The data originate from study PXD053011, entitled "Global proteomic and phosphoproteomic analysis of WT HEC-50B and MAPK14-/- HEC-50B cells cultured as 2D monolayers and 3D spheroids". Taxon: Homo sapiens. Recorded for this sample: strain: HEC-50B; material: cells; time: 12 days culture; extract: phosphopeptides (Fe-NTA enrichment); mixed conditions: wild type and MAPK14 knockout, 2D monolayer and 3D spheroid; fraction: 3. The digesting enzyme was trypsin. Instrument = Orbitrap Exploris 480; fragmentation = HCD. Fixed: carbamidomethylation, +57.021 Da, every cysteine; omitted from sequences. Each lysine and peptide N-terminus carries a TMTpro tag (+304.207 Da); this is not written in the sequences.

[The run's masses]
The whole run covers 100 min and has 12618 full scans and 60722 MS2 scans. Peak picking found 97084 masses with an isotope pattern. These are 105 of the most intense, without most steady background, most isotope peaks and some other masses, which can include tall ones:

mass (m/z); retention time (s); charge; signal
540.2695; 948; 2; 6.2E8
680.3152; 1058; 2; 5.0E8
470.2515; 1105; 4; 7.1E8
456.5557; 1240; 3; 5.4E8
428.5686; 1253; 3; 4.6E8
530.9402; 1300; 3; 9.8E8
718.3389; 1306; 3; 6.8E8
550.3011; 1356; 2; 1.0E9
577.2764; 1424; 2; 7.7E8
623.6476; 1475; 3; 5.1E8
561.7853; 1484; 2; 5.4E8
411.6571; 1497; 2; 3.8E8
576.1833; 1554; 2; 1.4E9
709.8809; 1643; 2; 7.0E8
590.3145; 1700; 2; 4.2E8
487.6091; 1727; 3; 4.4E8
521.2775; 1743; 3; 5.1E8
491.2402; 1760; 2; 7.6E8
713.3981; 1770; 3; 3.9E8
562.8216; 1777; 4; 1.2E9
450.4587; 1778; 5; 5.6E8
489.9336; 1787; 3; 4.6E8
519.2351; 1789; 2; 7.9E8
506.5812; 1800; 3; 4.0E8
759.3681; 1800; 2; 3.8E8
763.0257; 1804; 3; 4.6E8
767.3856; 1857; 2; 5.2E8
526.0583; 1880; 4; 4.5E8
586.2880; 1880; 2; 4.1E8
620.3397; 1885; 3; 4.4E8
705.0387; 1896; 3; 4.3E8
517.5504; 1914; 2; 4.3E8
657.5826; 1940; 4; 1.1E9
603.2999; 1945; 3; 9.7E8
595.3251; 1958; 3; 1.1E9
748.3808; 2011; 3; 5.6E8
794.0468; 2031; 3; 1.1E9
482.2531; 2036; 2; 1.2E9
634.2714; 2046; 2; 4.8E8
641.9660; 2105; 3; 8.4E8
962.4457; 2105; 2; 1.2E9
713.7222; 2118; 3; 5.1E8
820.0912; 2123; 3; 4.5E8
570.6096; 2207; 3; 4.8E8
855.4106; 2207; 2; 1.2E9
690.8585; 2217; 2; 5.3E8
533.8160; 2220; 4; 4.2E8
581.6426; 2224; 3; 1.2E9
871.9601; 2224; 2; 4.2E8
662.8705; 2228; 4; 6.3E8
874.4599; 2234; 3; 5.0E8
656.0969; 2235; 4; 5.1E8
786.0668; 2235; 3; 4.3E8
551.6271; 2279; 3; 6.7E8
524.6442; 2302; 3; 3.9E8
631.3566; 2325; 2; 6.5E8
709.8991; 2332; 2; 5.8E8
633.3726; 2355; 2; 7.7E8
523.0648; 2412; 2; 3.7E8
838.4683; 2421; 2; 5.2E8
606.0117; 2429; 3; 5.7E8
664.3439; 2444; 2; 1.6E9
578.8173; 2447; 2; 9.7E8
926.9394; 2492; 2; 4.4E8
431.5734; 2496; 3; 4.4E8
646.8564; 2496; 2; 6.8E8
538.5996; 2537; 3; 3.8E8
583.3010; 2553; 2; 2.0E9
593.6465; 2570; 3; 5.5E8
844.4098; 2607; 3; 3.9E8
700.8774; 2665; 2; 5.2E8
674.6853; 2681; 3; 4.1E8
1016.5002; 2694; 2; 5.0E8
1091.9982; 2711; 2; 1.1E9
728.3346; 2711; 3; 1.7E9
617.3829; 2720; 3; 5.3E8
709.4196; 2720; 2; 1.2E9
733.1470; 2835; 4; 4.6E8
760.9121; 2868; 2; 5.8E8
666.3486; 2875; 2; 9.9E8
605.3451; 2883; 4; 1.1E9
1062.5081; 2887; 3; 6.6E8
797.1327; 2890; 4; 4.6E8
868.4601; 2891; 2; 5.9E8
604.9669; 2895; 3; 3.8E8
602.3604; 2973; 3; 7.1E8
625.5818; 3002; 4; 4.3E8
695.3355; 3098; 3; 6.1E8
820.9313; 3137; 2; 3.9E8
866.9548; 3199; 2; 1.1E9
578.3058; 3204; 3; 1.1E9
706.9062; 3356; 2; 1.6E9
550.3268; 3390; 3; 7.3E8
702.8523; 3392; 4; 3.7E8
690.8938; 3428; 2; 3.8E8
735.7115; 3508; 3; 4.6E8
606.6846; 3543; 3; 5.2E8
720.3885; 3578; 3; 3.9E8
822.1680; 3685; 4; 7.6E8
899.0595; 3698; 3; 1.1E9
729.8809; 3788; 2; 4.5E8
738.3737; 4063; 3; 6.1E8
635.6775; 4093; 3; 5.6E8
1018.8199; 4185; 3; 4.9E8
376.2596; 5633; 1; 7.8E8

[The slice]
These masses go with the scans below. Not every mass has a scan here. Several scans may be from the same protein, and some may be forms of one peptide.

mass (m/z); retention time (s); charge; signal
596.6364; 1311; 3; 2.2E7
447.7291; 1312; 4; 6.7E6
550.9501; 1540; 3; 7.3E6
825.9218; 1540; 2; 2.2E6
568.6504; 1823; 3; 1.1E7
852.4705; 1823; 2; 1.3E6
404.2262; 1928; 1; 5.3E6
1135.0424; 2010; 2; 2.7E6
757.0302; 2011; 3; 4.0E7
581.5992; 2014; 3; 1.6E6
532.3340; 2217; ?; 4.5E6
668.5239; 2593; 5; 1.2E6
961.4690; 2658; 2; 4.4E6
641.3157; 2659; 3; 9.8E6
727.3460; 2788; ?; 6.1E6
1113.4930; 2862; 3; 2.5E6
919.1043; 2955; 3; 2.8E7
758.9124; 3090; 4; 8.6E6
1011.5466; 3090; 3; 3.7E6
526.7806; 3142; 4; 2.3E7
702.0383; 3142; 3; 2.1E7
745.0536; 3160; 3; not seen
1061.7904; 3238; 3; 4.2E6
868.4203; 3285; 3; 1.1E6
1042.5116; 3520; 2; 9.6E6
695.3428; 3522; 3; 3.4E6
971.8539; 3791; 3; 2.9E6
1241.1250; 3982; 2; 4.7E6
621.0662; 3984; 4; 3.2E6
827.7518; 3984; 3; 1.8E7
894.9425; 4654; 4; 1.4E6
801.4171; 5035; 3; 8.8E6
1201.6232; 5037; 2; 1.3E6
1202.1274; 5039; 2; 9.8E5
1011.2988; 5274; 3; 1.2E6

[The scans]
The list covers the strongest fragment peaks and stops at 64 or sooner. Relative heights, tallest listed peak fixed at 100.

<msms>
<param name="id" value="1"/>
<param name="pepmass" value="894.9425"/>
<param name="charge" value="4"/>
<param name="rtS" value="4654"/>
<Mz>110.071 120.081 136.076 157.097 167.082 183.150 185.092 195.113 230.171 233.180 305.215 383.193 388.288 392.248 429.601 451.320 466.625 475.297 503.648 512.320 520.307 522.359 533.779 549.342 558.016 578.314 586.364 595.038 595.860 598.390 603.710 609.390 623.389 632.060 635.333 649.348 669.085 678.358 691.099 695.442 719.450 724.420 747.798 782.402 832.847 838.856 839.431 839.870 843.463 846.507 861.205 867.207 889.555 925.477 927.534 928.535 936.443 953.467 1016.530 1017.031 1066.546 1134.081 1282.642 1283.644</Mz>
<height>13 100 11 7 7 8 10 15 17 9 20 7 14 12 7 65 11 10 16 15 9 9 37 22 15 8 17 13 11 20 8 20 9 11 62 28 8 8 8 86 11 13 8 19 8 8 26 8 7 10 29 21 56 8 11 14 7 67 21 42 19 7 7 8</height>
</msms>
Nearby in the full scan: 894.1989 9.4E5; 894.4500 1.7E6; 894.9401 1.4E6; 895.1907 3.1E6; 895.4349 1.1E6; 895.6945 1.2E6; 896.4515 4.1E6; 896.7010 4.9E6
ID: SQDFGNLFSFPSYSQKS[Phospho]EDDSAK
Certainty: very weak
Runners-up: SQDFGNLFSFPS[Phospho]YSQKSEDDSAK [very weak]; SQDFGNLFSFPSYS[Phospho]QKSEDDSAK [very weak]; SQDFGNLFS[Phospho]FPSYSQKSEDDSAK [very weak]
These differ only in where the modification sits.
Peak annotations under the best match: 451.320 y1 +K | 522.359 y2 +A | 609.390 y3 +S | 724.420 y4 +D | 392.248 b1 +S | 520.307 b2 +Q | 635.333 b3 +D | 782.402 b4 +F | 839.431 b5 +G | 953.467 b6 +N | 1066.546 b7 +L | 1016.530 y13-H3PO4++ | 936.443 b6-NH3 | 1282.642 b9-H2O | 925.477 a6 | 120.081 imm. F | 136.076 imm. Y | 305.215 tag ion | 1017.031 y13-H3PO4++ M+1 | 1283.644 b9-H2O M+1

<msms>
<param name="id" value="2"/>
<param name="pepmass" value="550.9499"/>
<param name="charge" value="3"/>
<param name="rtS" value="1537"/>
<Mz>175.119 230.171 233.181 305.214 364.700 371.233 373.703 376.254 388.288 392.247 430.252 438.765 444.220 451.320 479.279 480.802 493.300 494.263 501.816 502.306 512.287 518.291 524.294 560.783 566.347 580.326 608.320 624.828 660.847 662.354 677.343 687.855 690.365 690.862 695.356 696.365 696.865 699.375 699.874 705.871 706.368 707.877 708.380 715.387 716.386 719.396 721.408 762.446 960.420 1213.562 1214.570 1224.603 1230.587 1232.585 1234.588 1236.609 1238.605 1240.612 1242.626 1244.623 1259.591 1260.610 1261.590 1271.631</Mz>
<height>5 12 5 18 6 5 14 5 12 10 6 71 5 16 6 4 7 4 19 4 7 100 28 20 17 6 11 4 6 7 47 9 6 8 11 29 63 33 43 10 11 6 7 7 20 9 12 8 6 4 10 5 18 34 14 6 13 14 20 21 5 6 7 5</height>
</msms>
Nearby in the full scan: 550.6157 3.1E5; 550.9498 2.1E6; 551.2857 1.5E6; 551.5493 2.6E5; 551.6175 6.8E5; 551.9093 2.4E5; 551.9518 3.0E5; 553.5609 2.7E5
ID: SSES[Phospho]PGRDK
Certainty: very strong
Runners-up: none found
Peak annotations: 451.320 y1 +K | 566.347 y2 +D | 438.765 y5++ +PGR | 1259.591 y8 +SES[Phospho] | 392.247 b1 +S | 479.279 b2 +S | 608.320 b3 +E | 762.446 y4-NH3 | 430.252 y5-NH3++ | 677.343 b4-H3PO4 | 494.263 b7-H3PO4++ | 580.326 a3 | 518.291 precursor-H3PO4+++ | 305.214 tag ion

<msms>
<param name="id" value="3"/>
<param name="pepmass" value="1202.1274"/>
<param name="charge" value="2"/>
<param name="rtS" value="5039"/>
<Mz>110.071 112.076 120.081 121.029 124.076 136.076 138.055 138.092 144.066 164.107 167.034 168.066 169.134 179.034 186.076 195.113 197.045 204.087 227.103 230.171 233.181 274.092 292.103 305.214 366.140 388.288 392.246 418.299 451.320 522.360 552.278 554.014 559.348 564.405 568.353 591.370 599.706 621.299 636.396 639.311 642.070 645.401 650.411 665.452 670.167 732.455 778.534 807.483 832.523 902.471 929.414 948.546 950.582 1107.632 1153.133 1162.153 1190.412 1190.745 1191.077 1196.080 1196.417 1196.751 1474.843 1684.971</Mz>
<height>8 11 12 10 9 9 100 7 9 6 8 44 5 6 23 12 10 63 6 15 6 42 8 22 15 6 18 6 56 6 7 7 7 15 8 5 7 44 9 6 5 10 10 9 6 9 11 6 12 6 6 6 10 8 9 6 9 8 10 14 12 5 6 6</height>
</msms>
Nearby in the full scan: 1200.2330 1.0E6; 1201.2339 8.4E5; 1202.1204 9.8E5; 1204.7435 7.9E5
ID: SCS[Phospho]PLAFSAFGDLTIK as its M+1 isotope
Certainty: very strong
Runners-up: none found
Peak annotations: 451.320 y1 +K | 564.405 y2 +I | 665.452 y3 +T | 778.534 y4 +L | 950.582 y6 +GD | 392.246 b1 +S | 552.278 b2 +C | 929.414 b5 +S[Phospho]PL | 621.299 b3-H3PO4 | 902.471 b6-H3PO4 | 120.081 imm. F | 305.214 tag ion

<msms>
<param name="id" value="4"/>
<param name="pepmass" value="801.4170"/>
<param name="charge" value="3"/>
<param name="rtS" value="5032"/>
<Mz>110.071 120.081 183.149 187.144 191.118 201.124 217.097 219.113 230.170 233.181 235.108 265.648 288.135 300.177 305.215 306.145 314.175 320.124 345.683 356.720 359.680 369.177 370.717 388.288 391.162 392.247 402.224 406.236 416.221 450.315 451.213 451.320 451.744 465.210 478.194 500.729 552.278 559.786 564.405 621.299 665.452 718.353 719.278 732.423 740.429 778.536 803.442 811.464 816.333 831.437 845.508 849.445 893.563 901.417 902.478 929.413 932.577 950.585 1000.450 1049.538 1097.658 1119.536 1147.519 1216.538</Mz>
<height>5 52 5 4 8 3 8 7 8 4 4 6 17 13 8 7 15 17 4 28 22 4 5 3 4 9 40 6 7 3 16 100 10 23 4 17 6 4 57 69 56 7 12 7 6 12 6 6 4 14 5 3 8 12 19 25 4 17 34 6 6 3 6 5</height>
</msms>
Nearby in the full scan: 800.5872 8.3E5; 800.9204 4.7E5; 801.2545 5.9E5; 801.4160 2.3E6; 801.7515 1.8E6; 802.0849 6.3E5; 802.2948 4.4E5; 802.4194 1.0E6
ID: SCS[Phospho]PLAFSAFGDLTIK
Certainty: very strong
Runners-up: none found
Peak annotations: 451.320 y1 +K | 564.405 y2 +I | 665.452 y3 +T | 778.536 y4 +L | 893.563 y5 +D | 950.585 y6 +G | 1097.658 y7 +F | 392.247 b1 +S | 552.278 b2 +C | 719.278 b3 +S[Phospho] | 816.333 b4 +P | 929.413 b5 +L | 1000.450 b6 +A | 1147.519 b7 +F | 932.577 y6-H2O | 621.299 b3-H3PO4 | 718.353 b4-H3PO4 | 831.437 b5-H3PO4 | 902.478 b6-H3PO4 | 1049.538 b7-H3PO4 | 1216.538 b8-H2O | 901.417 a5 | 191.118 internal AF-CO | 217.097 internal FS-H2O | 219.113 internal AF | 235.108 internal FS | 288.135 internal AFS-H2O | 306.145 internal AFS | 320.124 internal FGD | 391.162 internal AFGD | 120.081 imm. F | 305.215 tag ion

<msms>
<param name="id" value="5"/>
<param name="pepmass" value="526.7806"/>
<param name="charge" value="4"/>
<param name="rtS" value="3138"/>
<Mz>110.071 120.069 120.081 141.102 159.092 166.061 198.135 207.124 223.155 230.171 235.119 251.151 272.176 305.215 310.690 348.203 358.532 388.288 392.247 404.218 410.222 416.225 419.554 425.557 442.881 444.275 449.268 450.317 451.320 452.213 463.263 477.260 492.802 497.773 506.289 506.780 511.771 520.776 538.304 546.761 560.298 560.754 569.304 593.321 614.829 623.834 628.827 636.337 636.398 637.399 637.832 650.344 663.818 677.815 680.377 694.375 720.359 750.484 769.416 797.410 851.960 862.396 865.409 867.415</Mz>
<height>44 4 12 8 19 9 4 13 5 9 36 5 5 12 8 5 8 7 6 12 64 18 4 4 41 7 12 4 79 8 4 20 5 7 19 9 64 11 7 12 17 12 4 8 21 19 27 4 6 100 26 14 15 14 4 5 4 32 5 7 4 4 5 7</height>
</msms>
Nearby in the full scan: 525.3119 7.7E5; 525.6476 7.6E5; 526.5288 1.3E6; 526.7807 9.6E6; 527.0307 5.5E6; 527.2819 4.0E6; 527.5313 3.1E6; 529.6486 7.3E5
ID: SGGSGFRS[Phospho]PHLWK
Certainty: very strong
Runners-up: none found
Peak annotations: 451.320 y1 +K | 637.399 y2 +W | 750.484 y3 +L | 444.275 y4++ +H | 492.802 y5++ +P | 392.247 b1 +S | 449.268 b2 +G | 506.289 b3 +G | 593.321 b4 +S | 650.344 b5 +G | 797.410 b6 +F | 477.260 b7++ +R | 560.754 b8++ +S[Phospho] | 677.815 b10++ +PH | 452.213 b10+++ | 310.690 y2-NH3++ | 511.771 b8-H3PO4++ | 560.298 b9-H3PO4++ | 628.827 b10-H3PO4++ | 769.416 a6 | 207.124 internal PH-CO | 223.155 internal HL-CO | 235.119 internal PH | 251.151 internal HL | 348.203 internal PHL | 110.071 imm. H | 120.081 imm. F | 159.092 imm. W | 305.215 tag ion

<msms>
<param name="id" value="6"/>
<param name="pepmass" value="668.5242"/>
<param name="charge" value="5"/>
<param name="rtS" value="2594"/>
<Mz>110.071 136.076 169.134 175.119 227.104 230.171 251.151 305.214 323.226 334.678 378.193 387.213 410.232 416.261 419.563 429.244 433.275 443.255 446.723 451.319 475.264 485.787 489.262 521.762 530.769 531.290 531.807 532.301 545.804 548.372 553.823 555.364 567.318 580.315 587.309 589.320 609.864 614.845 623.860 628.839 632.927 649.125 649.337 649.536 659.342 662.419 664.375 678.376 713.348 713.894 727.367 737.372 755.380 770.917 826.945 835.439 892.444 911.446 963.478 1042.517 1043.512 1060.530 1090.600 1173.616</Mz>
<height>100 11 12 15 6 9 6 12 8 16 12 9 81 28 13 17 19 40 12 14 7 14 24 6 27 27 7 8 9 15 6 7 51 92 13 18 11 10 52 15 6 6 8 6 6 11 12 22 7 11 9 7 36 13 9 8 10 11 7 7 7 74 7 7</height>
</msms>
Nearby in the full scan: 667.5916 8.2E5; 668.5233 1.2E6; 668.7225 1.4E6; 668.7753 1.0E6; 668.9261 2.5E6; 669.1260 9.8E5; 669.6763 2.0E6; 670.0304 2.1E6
ID: RLNECIS[Phospho]PVANEM[Oxidation]NHLPAHSHDLQR
Certainty: very strong
Runners-up: none found
Peak annotations: 175.119 y1 +R | 416.261 y3 +LQ | 531.290 y4 +D | 334.678 y5++ +H | 755.380 y6 +S | 378.193 y6++ | 892.444 y7 +H | 446.723 y7++ | 963.478 y8 +A | 1060.530 y9 +P | 530.769 y9++ | 1173.616 y10 +L | 587.309 y10++ | 489.262 b5++ | 1090.600 b6 +I | 545.804 b6++ | 727.367 b9++ +S[Phospho]PV | 737.372 y6-H2O | 1042.517 y9-H2O | 1043.512 y9-NH3 | 521.762 y9-H2O++ | 580.315 b7-H3PO4++ | 628.839 b8-H3PO4++ | 678.376 b9-H3PO4++ | 713.894 b10-H3PO4++ | 770.917 b11-H3PO4++ | 835.439 b12-H3PO4++ | 251.151 internal HL | 110.071 imm. H | 305.214 tag ion

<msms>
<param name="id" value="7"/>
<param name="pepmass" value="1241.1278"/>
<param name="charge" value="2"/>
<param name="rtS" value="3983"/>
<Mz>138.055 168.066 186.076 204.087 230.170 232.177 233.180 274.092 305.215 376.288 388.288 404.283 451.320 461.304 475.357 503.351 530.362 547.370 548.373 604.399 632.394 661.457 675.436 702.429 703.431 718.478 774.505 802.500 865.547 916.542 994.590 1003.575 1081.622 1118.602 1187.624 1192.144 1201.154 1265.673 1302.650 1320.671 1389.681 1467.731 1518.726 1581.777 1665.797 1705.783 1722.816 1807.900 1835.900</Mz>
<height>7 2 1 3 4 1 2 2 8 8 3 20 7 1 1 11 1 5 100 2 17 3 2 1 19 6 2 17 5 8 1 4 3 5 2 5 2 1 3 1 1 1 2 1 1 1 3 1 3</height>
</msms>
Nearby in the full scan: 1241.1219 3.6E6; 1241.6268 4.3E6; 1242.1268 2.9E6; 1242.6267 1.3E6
ID: VVEAVNSDS[Phospho]DSEFGIPK
Certainty: strong
Runners-up: VVEAVNSDSDS[Phospho]EFGIPK [very weak]
These differ only in where the modification sits.
Peak annotations under the best match: 451.320 y1 +K | 548.373 y2 +P | 661.457 y3 +I | 718.478 y4 +G | 865.547 y5 +F | 994.590 y6 +E | 1081.622 y7 +S | 404.283 b1 +V | 503.351 b2 +V | 632.394 b3 +E | 703.431 b4 +A | 802.500 b5 +V | 916.542 b6 +N | 1003.575 b7 +S | 1118.602 b8 +D | 530.362 y2-H2O | 1265.673 y9-H3PO4 | 1467.731 y11-H3PO4 | 1581.777 y12-H3PO4 | 1187.624 b9-H3PO4 | 1302.650 b10-H3PO4 | 1389.681 b11-H3PO4 | 1518.726 b12-H3PO4 | 1665.797 b13-H3PO4 | 1722.816 b14-H3PO4 | 1835.900 b15-H3PO4 | 376.288 a1 | 475.357 a2 | 604.399 a3 | 675.436 a4 | 774.505 a5 | 1192.144 precursor-H3PO4++ | 305.215 tag ion

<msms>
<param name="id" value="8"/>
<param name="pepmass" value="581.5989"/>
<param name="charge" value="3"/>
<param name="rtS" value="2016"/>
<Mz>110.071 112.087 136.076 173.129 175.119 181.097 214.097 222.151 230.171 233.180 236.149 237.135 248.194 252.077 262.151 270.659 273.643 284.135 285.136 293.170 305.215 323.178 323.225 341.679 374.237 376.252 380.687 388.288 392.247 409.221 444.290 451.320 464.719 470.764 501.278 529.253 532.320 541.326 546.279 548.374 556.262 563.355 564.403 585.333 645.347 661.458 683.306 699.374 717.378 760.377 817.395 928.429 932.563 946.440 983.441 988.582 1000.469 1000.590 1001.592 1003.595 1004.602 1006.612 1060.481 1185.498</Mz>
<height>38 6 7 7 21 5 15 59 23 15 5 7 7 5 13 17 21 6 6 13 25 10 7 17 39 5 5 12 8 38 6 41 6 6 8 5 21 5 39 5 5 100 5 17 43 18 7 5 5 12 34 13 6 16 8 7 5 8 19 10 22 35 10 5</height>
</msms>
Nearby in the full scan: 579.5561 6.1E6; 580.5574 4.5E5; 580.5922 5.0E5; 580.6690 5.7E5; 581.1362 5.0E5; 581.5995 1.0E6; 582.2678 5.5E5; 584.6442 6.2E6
ID: S[Phospho]PNNEGDVHFSR
Certainty: very strong
Runners-up: none found
Peak annotations: 175.119 y1 +R | 262.151 y2 +S | 409.221 y3 +F | 546.279 y4 +H | 273.643 y4++ | 645.347 y5 +V | 323.178 y5++ | 760.377 y6 +D | 380.687 y6++ | 817.395 y7 +G | 946.440 y8 +E | 1060.481 y9 +N | 683.306 b3 +S[Phospho]PN | 529.253 y4-NH3 | 928.429 y8-H2O | 464.719 y8-H2O++ | 585.333 b3-H3PO4 | 699.374 b4-H3PO4 | 1000.469 b7-H3PO4 | 110.071 imm. H | 112.087 imm. R-NH3 | 305.215 tag ion

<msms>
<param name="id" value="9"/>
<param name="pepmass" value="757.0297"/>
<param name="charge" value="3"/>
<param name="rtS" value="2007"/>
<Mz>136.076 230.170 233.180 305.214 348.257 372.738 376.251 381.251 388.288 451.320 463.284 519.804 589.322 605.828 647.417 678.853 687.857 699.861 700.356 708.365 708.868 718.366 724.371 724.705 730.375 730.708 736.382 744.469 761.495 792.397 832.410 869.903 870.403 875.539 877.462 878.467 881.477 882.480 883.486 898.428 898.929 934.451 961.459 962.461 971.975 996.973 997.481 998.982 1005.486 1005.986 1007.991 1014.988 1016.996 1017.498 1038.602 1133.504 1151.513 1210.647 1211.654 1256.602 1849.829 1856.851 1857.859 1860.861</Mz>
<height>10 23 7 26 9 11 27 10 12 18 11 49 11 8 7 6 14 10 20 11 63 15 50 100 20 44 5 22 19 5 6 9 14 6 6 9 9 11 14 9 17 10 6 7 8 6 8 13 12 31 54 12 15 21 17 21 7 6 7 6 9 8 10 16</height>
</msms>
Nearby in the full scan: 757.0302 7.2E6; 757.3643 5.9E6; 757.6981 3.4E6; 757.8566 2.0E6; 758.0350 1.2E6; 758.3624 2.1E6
ID: ASGS[Phospho]ENEGDYNPGRK
Certainty: very strong
Runners-up: none found
Peak annotations: 451.320 y1 +K | 761.495 y4 +PGR | 381.251 y4++ | 875.539 y5 +N | 1038.602 y6 +Y | 519.804 y6++ | 1210.647 y8 +GD | 605.828 y8++ | 376.251 b1 +A | 463.284 b2 +S | 647.417 y3-NH3 | 744.469 y4-NH3 | 372.738 y4-NH3++ | 898.428 y14-H3PO4++ | 589.322 b4-H3PO4 | 718.366 b5-H3PO4 | 832.410 b6-H3PO4 | 961.459 b7-H3PO4 | 1133.504 b9-H3PO4 | 348.257 a1 | 724.371 precursor-H3PO4+++ | 136.076 imm. Y | 305.214 tag ion | 724.705 precursor-H3PO4+++ M+1 | 898.929 y14-H3PO4++ M+1 | 962.461 b7-H3PO4 M+1 | 1211.654 y8 M+1

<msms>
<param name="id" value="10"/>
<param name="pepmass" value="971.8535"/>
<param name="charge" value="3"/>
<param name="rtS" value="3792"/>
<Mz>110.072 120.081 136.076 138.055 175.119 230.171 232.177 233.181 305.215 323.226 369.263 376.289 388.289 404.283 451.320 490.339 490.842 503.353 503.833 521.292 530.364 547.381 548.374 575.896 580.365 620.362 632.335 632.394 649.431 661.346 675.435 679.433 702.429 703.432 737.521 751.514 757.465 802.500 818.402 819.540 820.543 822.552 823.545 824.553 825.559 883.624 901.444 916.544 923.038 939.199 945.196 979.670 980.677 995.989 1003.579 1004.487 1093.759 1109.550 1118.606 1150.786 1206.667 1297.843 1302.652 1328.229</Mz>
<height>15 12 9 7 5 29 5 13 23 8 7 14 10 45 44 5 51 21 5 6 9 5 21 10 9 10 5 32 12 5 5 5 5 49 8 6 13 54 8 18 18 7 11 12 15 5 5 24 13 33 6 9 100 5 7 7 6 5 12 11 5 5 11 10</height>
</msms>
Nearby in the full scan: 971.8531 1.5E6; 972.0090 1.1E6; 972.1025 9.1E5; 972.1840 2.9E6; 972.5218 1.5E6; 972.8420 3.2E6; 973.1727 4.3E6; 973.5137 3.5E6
Compared with scan 7, the neutral mass is about 432.30 Da heavier. The peaks in common include scan 7's b2, b3, b4, b5, b6, b7, b8 and y1. Moved by the same mass: that scan's y2 to 980.677 (y3 here), y3 to 1093.759 (y4 here), y4 to 1150.786 (y5 here), y5 to 1297.843 (y6 here).
ID: VVEAVNSDS[Phospho]DSEFGIPKK
Certainty: strong
Runners-up: VVEAVNSDSDS[Phospho]EFGIPKK [very weak]
These differ only in where the modification sits.
Peak annotations under the best match: 451.320 y1 +K | 883.624 y2 +K | 980.677 y3 +P | 490.842 y3++ | 1093.759 y4 +I | 547.381 y4++ | 1150.786 y5 +G | 575.896 y5++ | 1297.843 y6 +F | 649.431 y6++ | 757.465 y8++ +SE | 404.283 b1 +V | 503.353 b2 +V | 632.394 b3 +E | 703.432 b4 +A | 802.500 b5 +V | 916.544 b6 +N | 1003.579 b7 +S | 1118.606 b8 +D | 1302.652 b10-H3PO4 | 376.289 a1 | 675.435 a4 | 939.199 precursor-H3PO4+++ | 530.364 internal PK | 120.081 imm. F | 305.215 tag ion

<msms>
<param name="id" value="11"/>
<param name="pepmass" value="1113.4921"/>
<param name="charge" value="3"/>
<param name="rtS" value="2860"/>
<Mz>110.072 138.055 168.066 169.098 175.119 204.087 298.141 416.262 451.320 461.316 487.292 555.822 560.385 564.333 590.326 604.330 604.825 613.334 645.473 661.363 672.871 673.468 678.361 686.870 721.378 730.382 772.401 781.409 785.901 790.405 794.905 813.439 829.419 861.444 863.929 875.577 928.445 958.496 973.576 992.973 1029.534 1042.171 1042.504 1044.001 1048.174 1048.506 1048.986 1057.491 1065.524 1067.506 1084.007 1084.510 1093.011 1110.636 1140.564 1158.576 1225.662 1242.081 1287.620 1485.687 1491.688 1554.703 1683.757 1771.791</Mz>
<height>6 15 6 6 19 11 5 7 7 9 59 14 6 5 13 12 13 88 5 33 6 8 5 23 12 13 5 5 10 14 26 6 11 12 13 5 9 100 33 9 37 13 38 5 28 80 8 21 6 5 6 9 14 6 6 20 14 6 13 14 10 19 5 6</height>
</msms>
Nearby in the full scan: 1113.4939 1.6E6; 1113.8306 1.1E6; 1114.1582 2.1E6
ID: RVIGQDHDFSES[Phospho]S[Phospho]EEEAPAEASSGALR
Certainty: moderate
Runners-up: RVIGQDHDFS[Phospho]ESS[Phospho]EEEAPAEASSGALR [very weak]
These differ only in where the modification sits.
Peak annotations under the best match: 175.119 y1 +R | 416.262 y4 +GAL | 590.326 y6 +SS | 661.363 y7 +A | 790.405 y8 +E | 861.444 y9 +A | 958.496 y10 +P | 1029.534 y11 +A | 1158.576 y12 +E | 1287.620 y13 +E | 461.316 b1 +R | 560.385 b2 +V | 673.468 b3 +I | 973.576 b6 +GQD | 487.292 b6++ | 1110.636 b7 +H | 555.822 b7++ | 1225.662 b8 +D | 613.334 b8++ | 686.870 b9++ +F | 730.382 b10++ +S | 794.905 b11++ +E | 772.401 y8-H2O | 1140.564 y12-H2O | 1485.687 y15-H3PO4 | 604.330 b8-H2O++ | 604.825 b8-NH3++ | 678.361 b9-NH3++ | 721.378 b10-H2O++ | 785.901 b11-H2O++ | 829.419 b12-H3PO4++ | 645.473 a3 | 169.098 internal AP | 298.141 internal EAP | 110.072 imm. H

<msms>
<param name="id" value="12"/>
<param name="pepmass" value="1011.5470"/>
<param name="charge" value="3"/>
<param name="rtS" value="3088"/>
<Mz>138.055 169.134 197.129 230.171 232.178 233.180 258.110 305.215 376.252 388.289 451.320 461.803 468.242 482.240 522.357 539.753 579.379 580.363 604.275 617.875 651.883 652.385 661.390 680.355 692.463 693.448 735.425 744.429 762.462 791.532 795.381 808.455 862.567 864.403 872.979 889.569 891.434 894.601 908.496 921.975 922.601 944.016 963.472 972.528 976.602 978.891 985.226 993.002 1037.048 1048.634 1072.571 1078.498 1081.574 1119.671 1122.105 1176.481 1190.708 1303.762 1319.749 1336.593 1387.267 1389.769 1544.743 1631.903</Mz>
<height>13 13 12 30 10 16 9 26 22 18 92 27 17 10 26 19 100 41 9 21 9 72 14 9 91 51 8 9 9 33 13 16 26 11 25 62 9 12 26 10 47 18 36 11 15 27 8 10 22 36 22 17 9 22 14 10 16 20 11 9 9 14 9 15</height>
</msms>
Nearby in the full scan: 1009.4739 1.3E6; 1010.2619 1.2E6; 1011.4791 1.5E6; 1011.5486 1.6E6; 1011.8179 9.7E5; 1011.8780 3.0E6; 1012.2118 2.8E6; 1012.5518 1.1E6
ID: AGGKPSQS[Phospho]PSQEAAGEAVLGAK
Certainty: strong
Runners-up: none found
Peak annotations: 451.320 y1 +K | 522.357 y2 +A | 579.379 y3 +G | 692.463 y4 +L | 791.532 y5 +V | 862.567 y6 +A | 1048.634 y8 +GE | 1119.671 y9 +A | 1190.708 y10 +A | 1319.749 y11 +E | 1631.903 y14 +PSQ | 376.252 b1 +A | 922.601 b4 +GGK | 461.803 b4++ | 617.875 b7++ +PSQ | 921.975 b12++ | 993.002 b14++ +AA | 891.434 y15-NH3++ | 1303.762 b8-H3PO4 | 652.385 b8-H3PO4++ | 744.429 b10-H3PO4++ | 808.455 b11-H3PO4++ | 872.979 b12-H3PO4++ | 908.496 b13-H3PO4++ | 944.016 b14-H3PO4++ | 972.528 b15-H3PO4++ | 1037.048 b16-H3PO4++ | 1072.571 b17-H3PO4++ | 1122.105 b18-H3PO4++ | 894.601 a4 | 978.891 precursor-H3PO4+++ | 258.110 internal QE | 305.215 tag ion

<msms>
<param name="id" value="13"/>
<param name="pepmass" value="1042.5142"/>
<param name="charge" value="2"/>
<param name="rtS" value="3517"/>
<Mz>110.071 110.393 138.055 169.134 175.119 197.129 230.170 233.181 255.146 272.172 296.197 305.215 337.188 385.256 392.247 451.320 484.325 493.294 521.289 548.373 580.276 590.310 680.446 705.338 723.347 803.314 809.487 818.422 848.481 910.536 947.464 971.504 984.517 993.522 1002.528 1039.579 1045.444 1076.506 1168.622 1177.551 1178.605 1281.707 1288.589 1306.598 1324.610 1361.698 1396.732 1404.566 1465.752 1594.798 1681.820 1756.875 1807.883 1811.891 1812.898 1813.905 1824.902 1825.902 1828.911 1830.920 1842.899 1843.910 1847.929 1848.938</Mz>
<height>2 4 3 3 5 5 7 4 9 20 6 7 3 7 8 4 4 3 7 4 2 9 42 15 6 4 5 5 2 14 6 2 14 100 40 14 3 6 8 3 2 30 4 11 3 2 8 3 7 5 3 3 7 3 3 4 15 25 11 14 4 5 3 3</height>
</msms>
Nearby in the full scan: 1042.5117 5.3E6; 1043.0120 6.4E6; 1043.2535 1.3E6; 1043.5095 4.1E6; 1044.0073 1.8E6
ID: SES[Phospho]DLEETEPVVIPR
Certainty: very strong
Runners-up: none found
Peak annotations: 175.119 y1 +R | 272.172 y2 +P | 385.256 y3 +I | 484.325 y4 +V | 680.446 y6 +PV | 809.487 y7 +E | 910.536 y8 +T | 1039.579 y9 +E | 1168.622 y10 +E | 1281.707 y11 +L | 1396.732 y12 +D | 392.247 b1 +S | 521.289 b2 +E | 803.314 b4 +S[Phospho]D | 1045.444 b6 +LE | 1404.566 b9 +ETE | 255.146 y2-NH3 | 1465.752 y13-H3PO4 | 1594.798 y14-H3PO4 | 590.310 b3-H3PO4 | 705.338 b4-H3PO4 | 818.422 b5-H3PO4 | 947.464 b6-H3PO4 | 1076.506 b7-H3PO4 | 1177.551 b8-H3PO4 | 1306.598 b9-H3PO4 | 493.294 a2 | 993.522 precursor-H3PO4++ | 169.134 internal PV-CO | 197.129 internal PV | 296.197 internal PVV | 305.215 tag ion

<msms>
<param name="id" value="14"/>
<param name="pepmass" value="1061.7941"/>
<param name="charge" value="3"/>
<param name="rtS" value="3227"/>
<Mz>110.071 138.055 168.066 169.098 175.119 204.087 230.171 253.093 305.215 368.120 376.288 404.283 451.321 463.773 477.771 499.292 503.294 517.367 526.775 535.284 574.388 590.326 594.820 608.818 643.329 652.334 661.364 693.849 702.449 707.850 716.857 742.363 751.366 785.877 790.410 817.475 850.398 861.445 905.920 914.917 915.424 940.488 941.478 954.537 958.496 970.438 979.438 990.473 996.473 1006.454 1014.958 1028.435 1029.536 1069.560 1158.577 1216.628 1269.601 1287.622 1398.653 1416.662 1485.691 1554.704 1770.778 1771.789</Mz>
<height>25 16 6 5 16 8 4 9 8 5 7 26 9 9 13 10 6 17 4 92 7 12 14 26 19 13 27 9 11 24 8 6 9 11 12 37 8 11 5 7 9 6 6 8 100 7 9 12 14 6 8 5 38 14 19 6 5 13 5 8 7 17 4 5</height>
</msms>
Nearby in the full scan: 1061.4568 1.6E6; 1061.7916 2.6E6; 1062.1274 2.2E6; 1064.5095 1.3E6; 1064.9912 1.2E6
ID: VIGQDHDFSES[Phospho]S[Phospho]EEEAPAEASSGALR as its M+1 isotope
Certainty: weak
Runners-up: VIGQDHDFS[Phospho]ESS[Phospho]EEEAPAEASSGALR as its M+1 isotope [weak]
These differ only in where the modification sits.
Peak annotations under the best match: 175.119 y1 +R | 503.294 y5 | 590.326 y6 +S | 661.364 y7 +A | 790.410 y8 +E | 861.445 y9 +A | 958.496 y10 +P | 1029.536 y11 +A | 1158.577 y12 +E | 1287.622 y13 +E | 1416.662 y14 +E | 404.283 b1 +V | 517.367 b2 +I | 574.388 b3 +G | 702.449 b4 +Q | 817.475 b5 +D | 954.537 b6 +H | 477.771 b6++ | 1069.560 b7 +D | 535.284 b7++ | 1216.628 b8 +F | 608.818 b8++ | 652.334 b9++ +S | 716.857 b10++ +E | 940.488 y10-H2O | 941.478 y10-NH3 | 1269.601 y13-H2O | 1398.653 y14-H2O | 1485.691 y15-H3PO4 | 526.775 b7-NH3++ | 643.329 b9-H2O++ | 707.850 b10-H2O++ | 751.366 b11-H3PO4++ | 1028.435 b15-H3PO4++ | 376.288 a1 | 169.098 internal AP | 253.093 internal DH | 368.120 internal DHD | 110.071 imm. H | 305.215 tag ion

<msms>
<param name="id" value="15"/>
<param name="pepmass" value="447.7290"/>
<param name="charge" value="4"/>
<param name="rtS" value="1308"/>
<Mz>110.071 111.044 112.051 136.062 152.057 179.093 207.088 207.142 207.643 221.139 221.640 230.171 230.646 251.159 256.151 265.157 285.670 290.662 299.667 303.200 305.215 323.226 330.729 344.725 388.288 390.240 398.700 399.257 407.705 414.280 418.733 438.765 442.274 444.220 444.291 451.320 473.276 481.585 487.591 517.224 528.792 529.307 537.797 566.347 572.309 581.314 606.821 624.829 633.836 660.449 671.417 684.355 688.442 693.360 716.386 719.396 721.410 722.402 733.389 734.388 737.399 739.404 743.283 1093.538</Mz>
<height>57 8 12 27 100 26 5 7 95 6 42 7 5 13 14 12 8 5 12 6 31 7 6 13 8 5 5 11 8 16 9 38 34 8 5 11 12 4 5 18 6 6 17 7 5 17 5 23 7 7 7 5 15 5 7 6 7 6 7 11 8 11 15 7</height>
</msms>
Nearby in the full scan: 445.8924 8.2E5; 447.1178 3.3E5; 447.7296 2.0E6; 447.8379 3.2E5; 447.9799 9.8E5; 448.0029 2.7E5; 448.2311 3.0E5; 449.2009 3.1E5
Compared with scan 2, the neutral mass is about 137.06 Da heavier. Shared peaks include that scan's y1, y2 and y5++. Moved by the same mass: scan 2's b1 to 529.307 (b2 here).
ID: HSSES[Phospho]PGRDK
Certainty: strong
Runners-up: HSS[Phospho]ESPGRDK [very weak]
These differ only in where the modification sits.
Peak annotations under the best match: 451.320 y1 +K | 566.347 y2 +D | 390.240 y4++ +GR | 438.765 y5++ +P | 442.274 b1 +H | 221.640 b1++ | 529.307 b2 +S | 265.157 b2++ | 473.276 y6-H3PO4++ | 537.797 y7-H3PO4++ | 581.314 y8-H3PO4++ | 624.829 y9-H3PO4++ | 256.151 b2-H2O++ | 299.667 b3-H2O++ | 407.705 b5-H3PO4++ | 414.280 a1 | 110.071 imm. H | 305.215 tag ion

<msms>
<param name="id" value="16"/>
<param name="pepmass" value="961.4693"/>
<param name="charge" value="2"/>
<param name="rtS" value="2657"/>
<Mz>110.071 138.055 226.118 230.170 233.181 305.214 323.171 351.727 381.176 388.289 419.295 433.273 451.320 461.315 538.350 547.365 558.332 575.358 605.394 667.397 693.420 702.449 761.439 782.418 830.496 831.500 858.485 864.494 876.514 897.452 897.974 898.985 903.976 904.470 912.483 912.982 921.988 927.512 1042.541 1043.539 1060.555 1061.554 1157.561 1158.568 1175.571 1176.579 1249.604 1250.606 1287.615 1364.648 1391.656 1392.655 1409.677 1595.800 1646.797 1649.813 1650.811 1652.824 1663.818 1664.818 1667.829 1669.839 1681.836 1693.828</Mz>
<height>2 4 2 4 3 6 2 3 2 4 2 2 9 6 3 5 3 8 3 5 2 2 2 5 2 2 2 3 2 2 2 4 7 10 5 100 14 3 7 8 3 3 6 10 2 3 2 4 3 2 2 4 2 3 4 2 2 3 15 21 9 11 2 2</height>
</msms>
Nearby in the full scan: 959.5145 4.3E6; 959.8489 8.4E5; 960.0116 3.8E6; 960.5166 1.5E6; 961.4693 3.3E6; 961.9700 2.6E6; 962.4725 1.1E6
ID: RNPWS[Phospho]DDESK
Certainty: very strong
Runners-up: none found
Peak annotations: 451.320 y1 +K | 538.350 y2 +S | 667.397 y3 +E | 782.418 y4 +D | 897.452 y5 +D | 461.315 b1 +R | 575.358 b2 +N | 858.485 b4 +PW | 1249.604 y8-H3PO4 | 558.332 b2-NH3 | 927.512 b5-H3PO4 | 1042.541 b6-H3PO4 | 1157.561 b7-H3PO4 | 547.365 a2 | 830.496 a4 | 912.483 precursor-H3PO4++ | 305.214 tag ion | 1043.539 b6-H3PO4 M+1

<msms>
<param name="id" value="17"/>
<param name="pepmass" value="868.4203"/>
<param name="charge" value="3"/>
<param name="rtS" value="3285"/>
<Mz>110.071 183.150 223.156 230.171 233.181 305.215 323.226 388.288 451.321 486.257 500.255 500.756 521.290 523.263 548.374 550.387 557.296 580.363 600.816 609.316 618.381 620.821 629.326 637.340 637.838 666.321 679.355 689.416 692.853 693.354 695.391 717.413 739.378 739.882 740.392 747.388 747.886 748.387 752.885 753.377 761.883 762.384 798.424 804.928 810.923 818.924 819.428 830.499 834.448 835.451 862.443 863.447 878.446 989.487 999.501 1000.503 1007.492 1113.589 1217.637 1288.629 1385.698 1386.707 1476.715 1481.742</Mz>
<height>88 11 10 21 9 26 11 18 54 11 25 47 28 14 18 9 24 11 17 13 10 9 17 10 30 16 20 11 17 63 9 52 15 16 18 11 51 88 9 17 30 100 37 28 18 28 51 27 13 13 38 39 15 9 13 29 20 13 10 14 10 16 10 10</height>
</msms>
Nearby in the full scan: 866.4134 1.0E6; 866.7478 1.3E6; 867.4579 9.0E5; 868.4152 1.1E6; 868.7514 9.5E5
ID: SEPVINN[Deamidated]DNPLES[Phospho]NDEK
Certainty: very weak
Runners-up: SEPVINNDN[Deamidated]PLES[Phospho]NDEK [very weak]; SEPVIN[Deamidated]NDNPLES[Phospho]NDEK [very weak]
Peak annotations under the best match: 451.321 y1 +K | 580.363 y2 +E | 695.391 y3 +D | 521.290 b2 +SE | 717.413 b4 +PV | 830.499 b5 +I | 1288.629 b9 | 1385.698 b10 +P | 878.446 y5-H3PO4 | 1007.492 y6-H3PO4 | 1217.637 y8-H3PO4 | 609.316 y8-H3PO4++ | 1481.742 b11-NH3 | 689.416 a4 | 305.215 tag ion | 1386.707 b10 M+1

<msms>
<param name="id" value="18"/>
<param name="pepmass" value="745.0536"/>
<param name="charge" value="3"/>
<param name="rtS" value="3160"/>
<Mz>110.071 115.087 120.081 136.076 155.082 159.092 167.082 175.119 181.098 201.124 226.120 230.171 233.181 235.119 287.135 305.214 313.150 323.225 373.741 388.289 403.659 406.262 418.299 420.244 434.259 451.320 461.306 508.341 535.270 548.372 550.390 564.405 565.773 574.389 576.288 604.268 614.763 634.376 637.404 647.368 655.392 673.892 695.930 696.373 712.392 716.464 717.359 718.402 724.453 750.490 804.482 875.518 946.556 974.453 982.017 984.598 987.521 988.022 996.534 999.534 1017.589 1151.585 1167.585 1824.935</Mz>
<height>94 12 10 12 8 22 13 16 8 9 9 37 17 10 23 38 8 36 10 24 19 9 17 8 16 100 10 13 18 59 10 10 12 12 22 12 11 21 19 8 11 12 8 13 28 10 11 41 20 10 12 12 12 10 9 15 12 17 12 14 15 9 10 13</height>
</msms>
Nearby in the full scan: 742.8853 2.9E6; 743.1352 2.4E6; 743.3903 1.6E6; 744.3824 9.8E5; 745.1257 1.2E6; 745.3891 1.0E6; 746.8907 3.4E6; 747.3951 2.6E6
ID: ES[Phospho]GGSGFRSPHLWK
Certainty: very weak
Runners-up: ESGGSGFRS[Phospho]PHLWK [very weak]; ESGGS[Phospho]GFRSPHLWK [very weak]
These differ only in where the modification sits.
Peak annotations under the best match: 451.320 y1 +K | 637.404 y2 +W | 750.490 y3 +L | 984.598 y5 +PH | 434.259 b1 +E | 1151.585 b9-H3PO4 | 576.288 b9-H3PO4++ | 406.262 a1 | 712.392 precursor-H3PO4+++ | 110.071 imm. H | 120.081 imm. F | 159.092 imm. W | 305.214 tag ion

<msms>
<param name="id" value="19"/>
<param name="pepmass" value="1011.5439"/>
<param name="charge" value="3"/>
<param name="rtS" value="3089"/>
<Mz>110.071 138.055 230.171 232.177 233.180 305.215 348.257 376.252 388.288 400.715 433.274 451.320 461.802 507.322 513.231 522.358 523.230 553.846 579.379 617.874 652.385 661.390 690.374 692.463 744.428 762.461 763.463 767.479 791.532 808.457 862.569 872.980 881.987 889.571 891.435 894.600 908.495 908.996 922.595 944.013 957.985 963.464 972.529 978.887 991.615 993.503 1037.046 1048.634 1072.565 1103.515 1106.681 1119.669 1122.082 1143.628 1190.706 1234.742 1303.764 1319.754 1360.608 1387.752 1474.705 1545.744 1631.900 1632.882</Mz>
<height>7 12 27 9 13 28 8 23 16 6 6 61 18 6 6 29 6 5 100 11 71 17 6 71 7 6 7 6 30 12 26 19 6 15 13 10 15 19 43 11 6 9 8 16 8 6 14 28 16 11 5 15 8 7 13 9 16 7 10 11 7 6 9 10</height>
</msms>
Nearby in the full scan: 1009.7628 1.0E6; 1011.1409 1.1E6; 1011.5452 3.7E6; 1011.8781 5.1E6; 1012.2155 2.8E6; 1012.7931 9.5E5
Same precursor as scan 12 and at about the same time. Shared peaks include scan 12's y4, y5, y6, y8, y9, y10, y11 and y14.
ID: AGGKPSQS[Phospho]PSQEAAGEAVLGAK
Certainty: strong
Runners-up: none found
Peak annotations: 451.320 y1 +K | 522.358 y2 +A | 579.379 y3 +G | 692.463 y4 +L | 791.532 y5 +V | 862.569 y6 +A | 991.615 y7 +E | 1048.634 y8 +G | 1119.669 y9 +A | 1190.706 y10 +A | 1319.754 y11 +E | 1631.900 y14 +PSQ | 376.252 b1 +A | 433.274 b2 +G | 922.595 b4 +GK | 461.802 b4++ | 1106.681 b6 +PS | 553.846 b6++ | 1234.742 b7 +Q | 617.874 b7++ | 891.435 y15-NH3++ | 1303.764 b8-H3PO4 | 652.385 b8-H3PO4++ | 744.428 b10-H3PO4++ | 808.457 b11-H3PO4++ | 872.980 b12-H3PO4++ | 908.495 b13-H3PO4++ | 944.013 b14-H3PO4++ | 972.529 b15-H3PO4++ | 1037.046 b16-H3PO4++ | 1072.565 b17-H3PO4++ | 348.257 a1 | 894.600 a4 | 978.887 precursor-H3PO4+++ | 513.231 internal PSQEA | 305.215 tag ion | 908.996 b13-H3PO4++ M+1

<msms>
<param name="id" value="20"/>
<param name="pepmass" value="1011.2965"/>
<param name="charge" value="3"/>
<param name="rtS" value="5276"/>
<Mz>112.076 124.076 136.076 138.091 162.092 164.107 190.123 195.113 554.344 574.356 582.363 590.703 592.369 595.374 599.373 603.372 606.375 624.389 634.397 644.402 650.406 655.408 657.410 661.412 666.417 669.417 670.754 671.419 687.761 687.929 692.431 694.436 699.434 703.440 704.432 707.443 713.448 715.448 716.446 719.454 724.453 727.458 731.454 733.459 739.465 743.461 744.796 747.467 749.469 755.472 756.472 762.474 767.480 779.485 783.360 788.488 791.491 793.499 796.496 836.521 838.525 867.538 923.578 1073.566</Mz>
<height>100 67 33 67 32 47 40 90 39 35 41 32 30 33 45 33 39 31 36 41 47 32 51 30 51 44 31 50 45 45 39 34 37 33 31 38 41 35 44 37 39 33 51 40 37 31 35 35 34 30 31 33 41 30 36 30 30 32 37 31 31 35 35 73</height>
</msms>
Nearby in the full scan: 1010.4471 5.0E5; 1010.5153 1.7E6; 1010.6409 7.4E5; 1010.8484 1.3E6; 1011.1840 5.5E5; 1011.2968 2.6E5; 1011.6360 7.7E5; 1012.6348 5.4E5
ID: no peptide assigned

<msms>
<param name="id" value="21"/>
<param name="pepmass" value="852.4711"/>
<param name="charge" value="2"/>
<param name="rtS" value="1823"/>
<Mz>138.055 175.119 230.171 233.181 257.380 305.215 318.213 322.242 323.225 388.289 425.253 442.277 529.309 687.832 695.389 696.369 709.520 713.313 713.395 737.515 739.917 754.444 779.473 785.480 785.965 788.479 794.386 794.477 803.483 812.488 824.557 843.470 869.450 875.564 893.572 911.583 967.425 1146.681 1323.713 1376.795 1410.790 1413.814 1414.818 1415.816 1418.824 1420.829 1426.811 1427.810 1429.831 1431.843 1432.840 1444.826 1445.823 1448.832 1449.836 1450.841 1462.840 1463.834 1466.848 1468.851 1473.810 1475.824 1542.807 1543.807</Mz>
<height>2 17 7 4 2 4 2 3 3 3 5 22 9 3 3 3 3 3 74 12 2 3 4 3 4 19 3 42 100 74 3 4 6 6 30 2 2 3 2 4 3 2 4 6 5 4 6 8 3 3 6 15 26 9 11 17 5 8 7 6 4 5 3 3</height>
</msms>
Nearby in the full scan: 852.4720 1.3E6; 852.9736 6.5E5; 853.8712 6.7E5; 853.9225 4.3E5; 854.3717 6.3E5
ID: KSS[Phospho]PSSPAVR
Certainty: very strong
Runners-up: none found
Peak annotations: 175.119 y1 +R | 442.277 y4 +PAV | 529.309 y5 +S | 713.395 y7 +PS | 967.425 y9 +SS[Phospho] | 737.515 b1 +K | 824.557 b2 +S | 425.253 y4-NH3 | 695.389 y7-H2O | 696.369 y7-NH3 | 869.450 y9-H3PO4 | 893.572 b3-H3PO4 | 1431.843 b9-H3PO4 | 709.520 a1 | 803.483 precursor-H3PO4++ | 843.470 precursor-H2O++ | 305.215 tag ion

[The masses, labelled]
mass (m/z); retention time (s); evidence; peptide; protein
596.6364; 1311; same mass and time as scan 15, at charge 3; HSSES[Phospho]PGRDK (site uncertain); ABL1
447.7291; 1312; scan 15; HSSES[Phospho]PGRDK (site uncertain); ABL1
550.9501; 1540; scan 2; SSES[Phospho]PGRDK; ABL1
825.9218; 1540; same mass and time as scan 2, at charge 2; SSES[Phospho]PGRDK; ABL1
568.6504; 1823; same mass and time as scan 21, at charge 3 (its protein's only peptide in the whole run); KSS[Phospho]PSSPAVR; TRAPPC14 (rests on one peptide)
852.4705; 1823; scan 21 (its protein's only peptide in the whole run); KSS[Phospho]PSSPAVR; TRAPPC14 (rests on one peptide)
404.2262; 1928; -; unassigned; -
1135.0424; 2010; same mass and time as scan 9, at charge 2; ASGS[Phospho]ENEGDYNPGRK; TOP2B
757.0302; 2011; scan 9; ASGS[Phospho]ENEGDYNPGRK; TOP2B
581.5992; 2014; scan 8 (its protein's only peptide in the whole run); S[Phospho]PNNEGDVHFSR; ZBTB38 (rests on one peptide)
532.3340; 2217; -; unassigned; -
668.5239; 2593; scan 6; RLNECIS[Phospho]PVANEM[Oxidation]NHLPAHSHDLQR; SP100
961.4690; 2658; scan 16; RNPWS[Phospho]DDESK; TOP2B
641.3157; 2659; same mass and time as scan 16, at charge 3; RNPWS[Phospho]DDESK; TOP2B
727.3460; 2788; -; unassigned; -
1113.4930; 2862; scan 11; RVIGQDHDFSES[Phospho]S[Phospho]EEEAPAEASSGALR (site uncertain); SP100
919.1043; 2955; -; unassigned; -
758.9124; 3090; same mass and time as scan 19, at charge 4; AGGKPSQS[Phospho]PSQEAAGEAVLGAK; ABL1
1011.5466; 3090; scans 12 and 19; AGGKPSQS[Phospho]PSQEAAGEAVLGAK; ABL1
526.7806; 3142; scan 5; SGGSGFRS[Phospho]PHLWK; ABL1
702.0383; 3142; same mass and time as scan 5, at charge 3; SGGSGFRS[Phospho]PHLWK; ABL1
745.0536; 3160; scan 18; ES[Phospho]GGSGFRSPHLWK (site uncertain); ABL1
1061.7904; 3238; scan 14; VIGQDHDFSES[Phospho]S[Phospho]EEEAPAEASSGALR as its M+1 isotope (site uncertain); SP100
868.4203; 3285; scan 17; SEPVINN[Deamidated]DNPLES[Phospho]NDEK (uncertain); SP100
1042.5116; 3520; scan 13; SES[Phospho]DLEETEPVVIPR; TOP2B
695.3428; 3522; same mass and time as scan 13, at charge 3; SES[Phospho]DLEETEPVVIPR; TOP2B
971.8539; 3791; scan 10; VVEAVNSDS[Phospho]DSEFGIPKK (site uncertain); TOP2B
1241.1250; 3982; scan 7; VVEAVNSDS[Phospho]DSEFGIPK (site uncertain); TOP2B
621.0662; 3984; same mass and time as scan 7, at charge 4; VVEAVNSDS[Phospho]DSEFGIPK (site uncertain); TOP2B
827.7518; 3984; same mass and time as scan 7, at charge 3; VVEAVNSDS[Phospho]DSEFGIPK (site uncertain); TOP2B
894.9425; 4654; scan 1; SQDFGNLFSFPSYSQKS[Phospho]EDDSAK (site uncertain); TOP2B
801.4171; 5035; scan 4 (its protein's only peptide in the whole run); SCS[Phospho]PLAFSAFGDLTIK; MVB12A (rests on one peptide)
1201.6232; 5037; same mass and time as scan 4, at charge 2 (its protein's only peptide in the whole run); SCS[Phospho]PLAFSAFGDLTIK; MVB12A (rests on one peptide)
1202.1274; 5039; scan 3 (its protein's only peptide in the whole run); SCS[Phospho]PLAFSAFGDLTIK as its M+1 isotope; MVB12A (rests on one peptide)
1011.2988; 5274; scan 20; unassigned; -

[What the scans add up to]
- Scans 1, 7, 9, 10, 13 and 16: 6 peptides of DNA topoisomerase 2-beta (TOP2B, Q02880). These scans cover residues 1332-1356, 1441-1463, 1516-1533 and 1549-1563 of its 1626 residues.
- Scans 2, 5, 12, 15, 18 and 19: 5 peptides of Tyrosine-protein kinase ABL1 (ABL1, P00519). These scans cover residues 675-688, 880-889 and 910-931 of its 1130 residues.
- Scans 6, 11, 14 and 17: 4 peptides of Nuclear autoantigen Sp-100 (SP100, P23497). These scans cover residues 12-36, 350-366 and 398-424 of its 879 residues.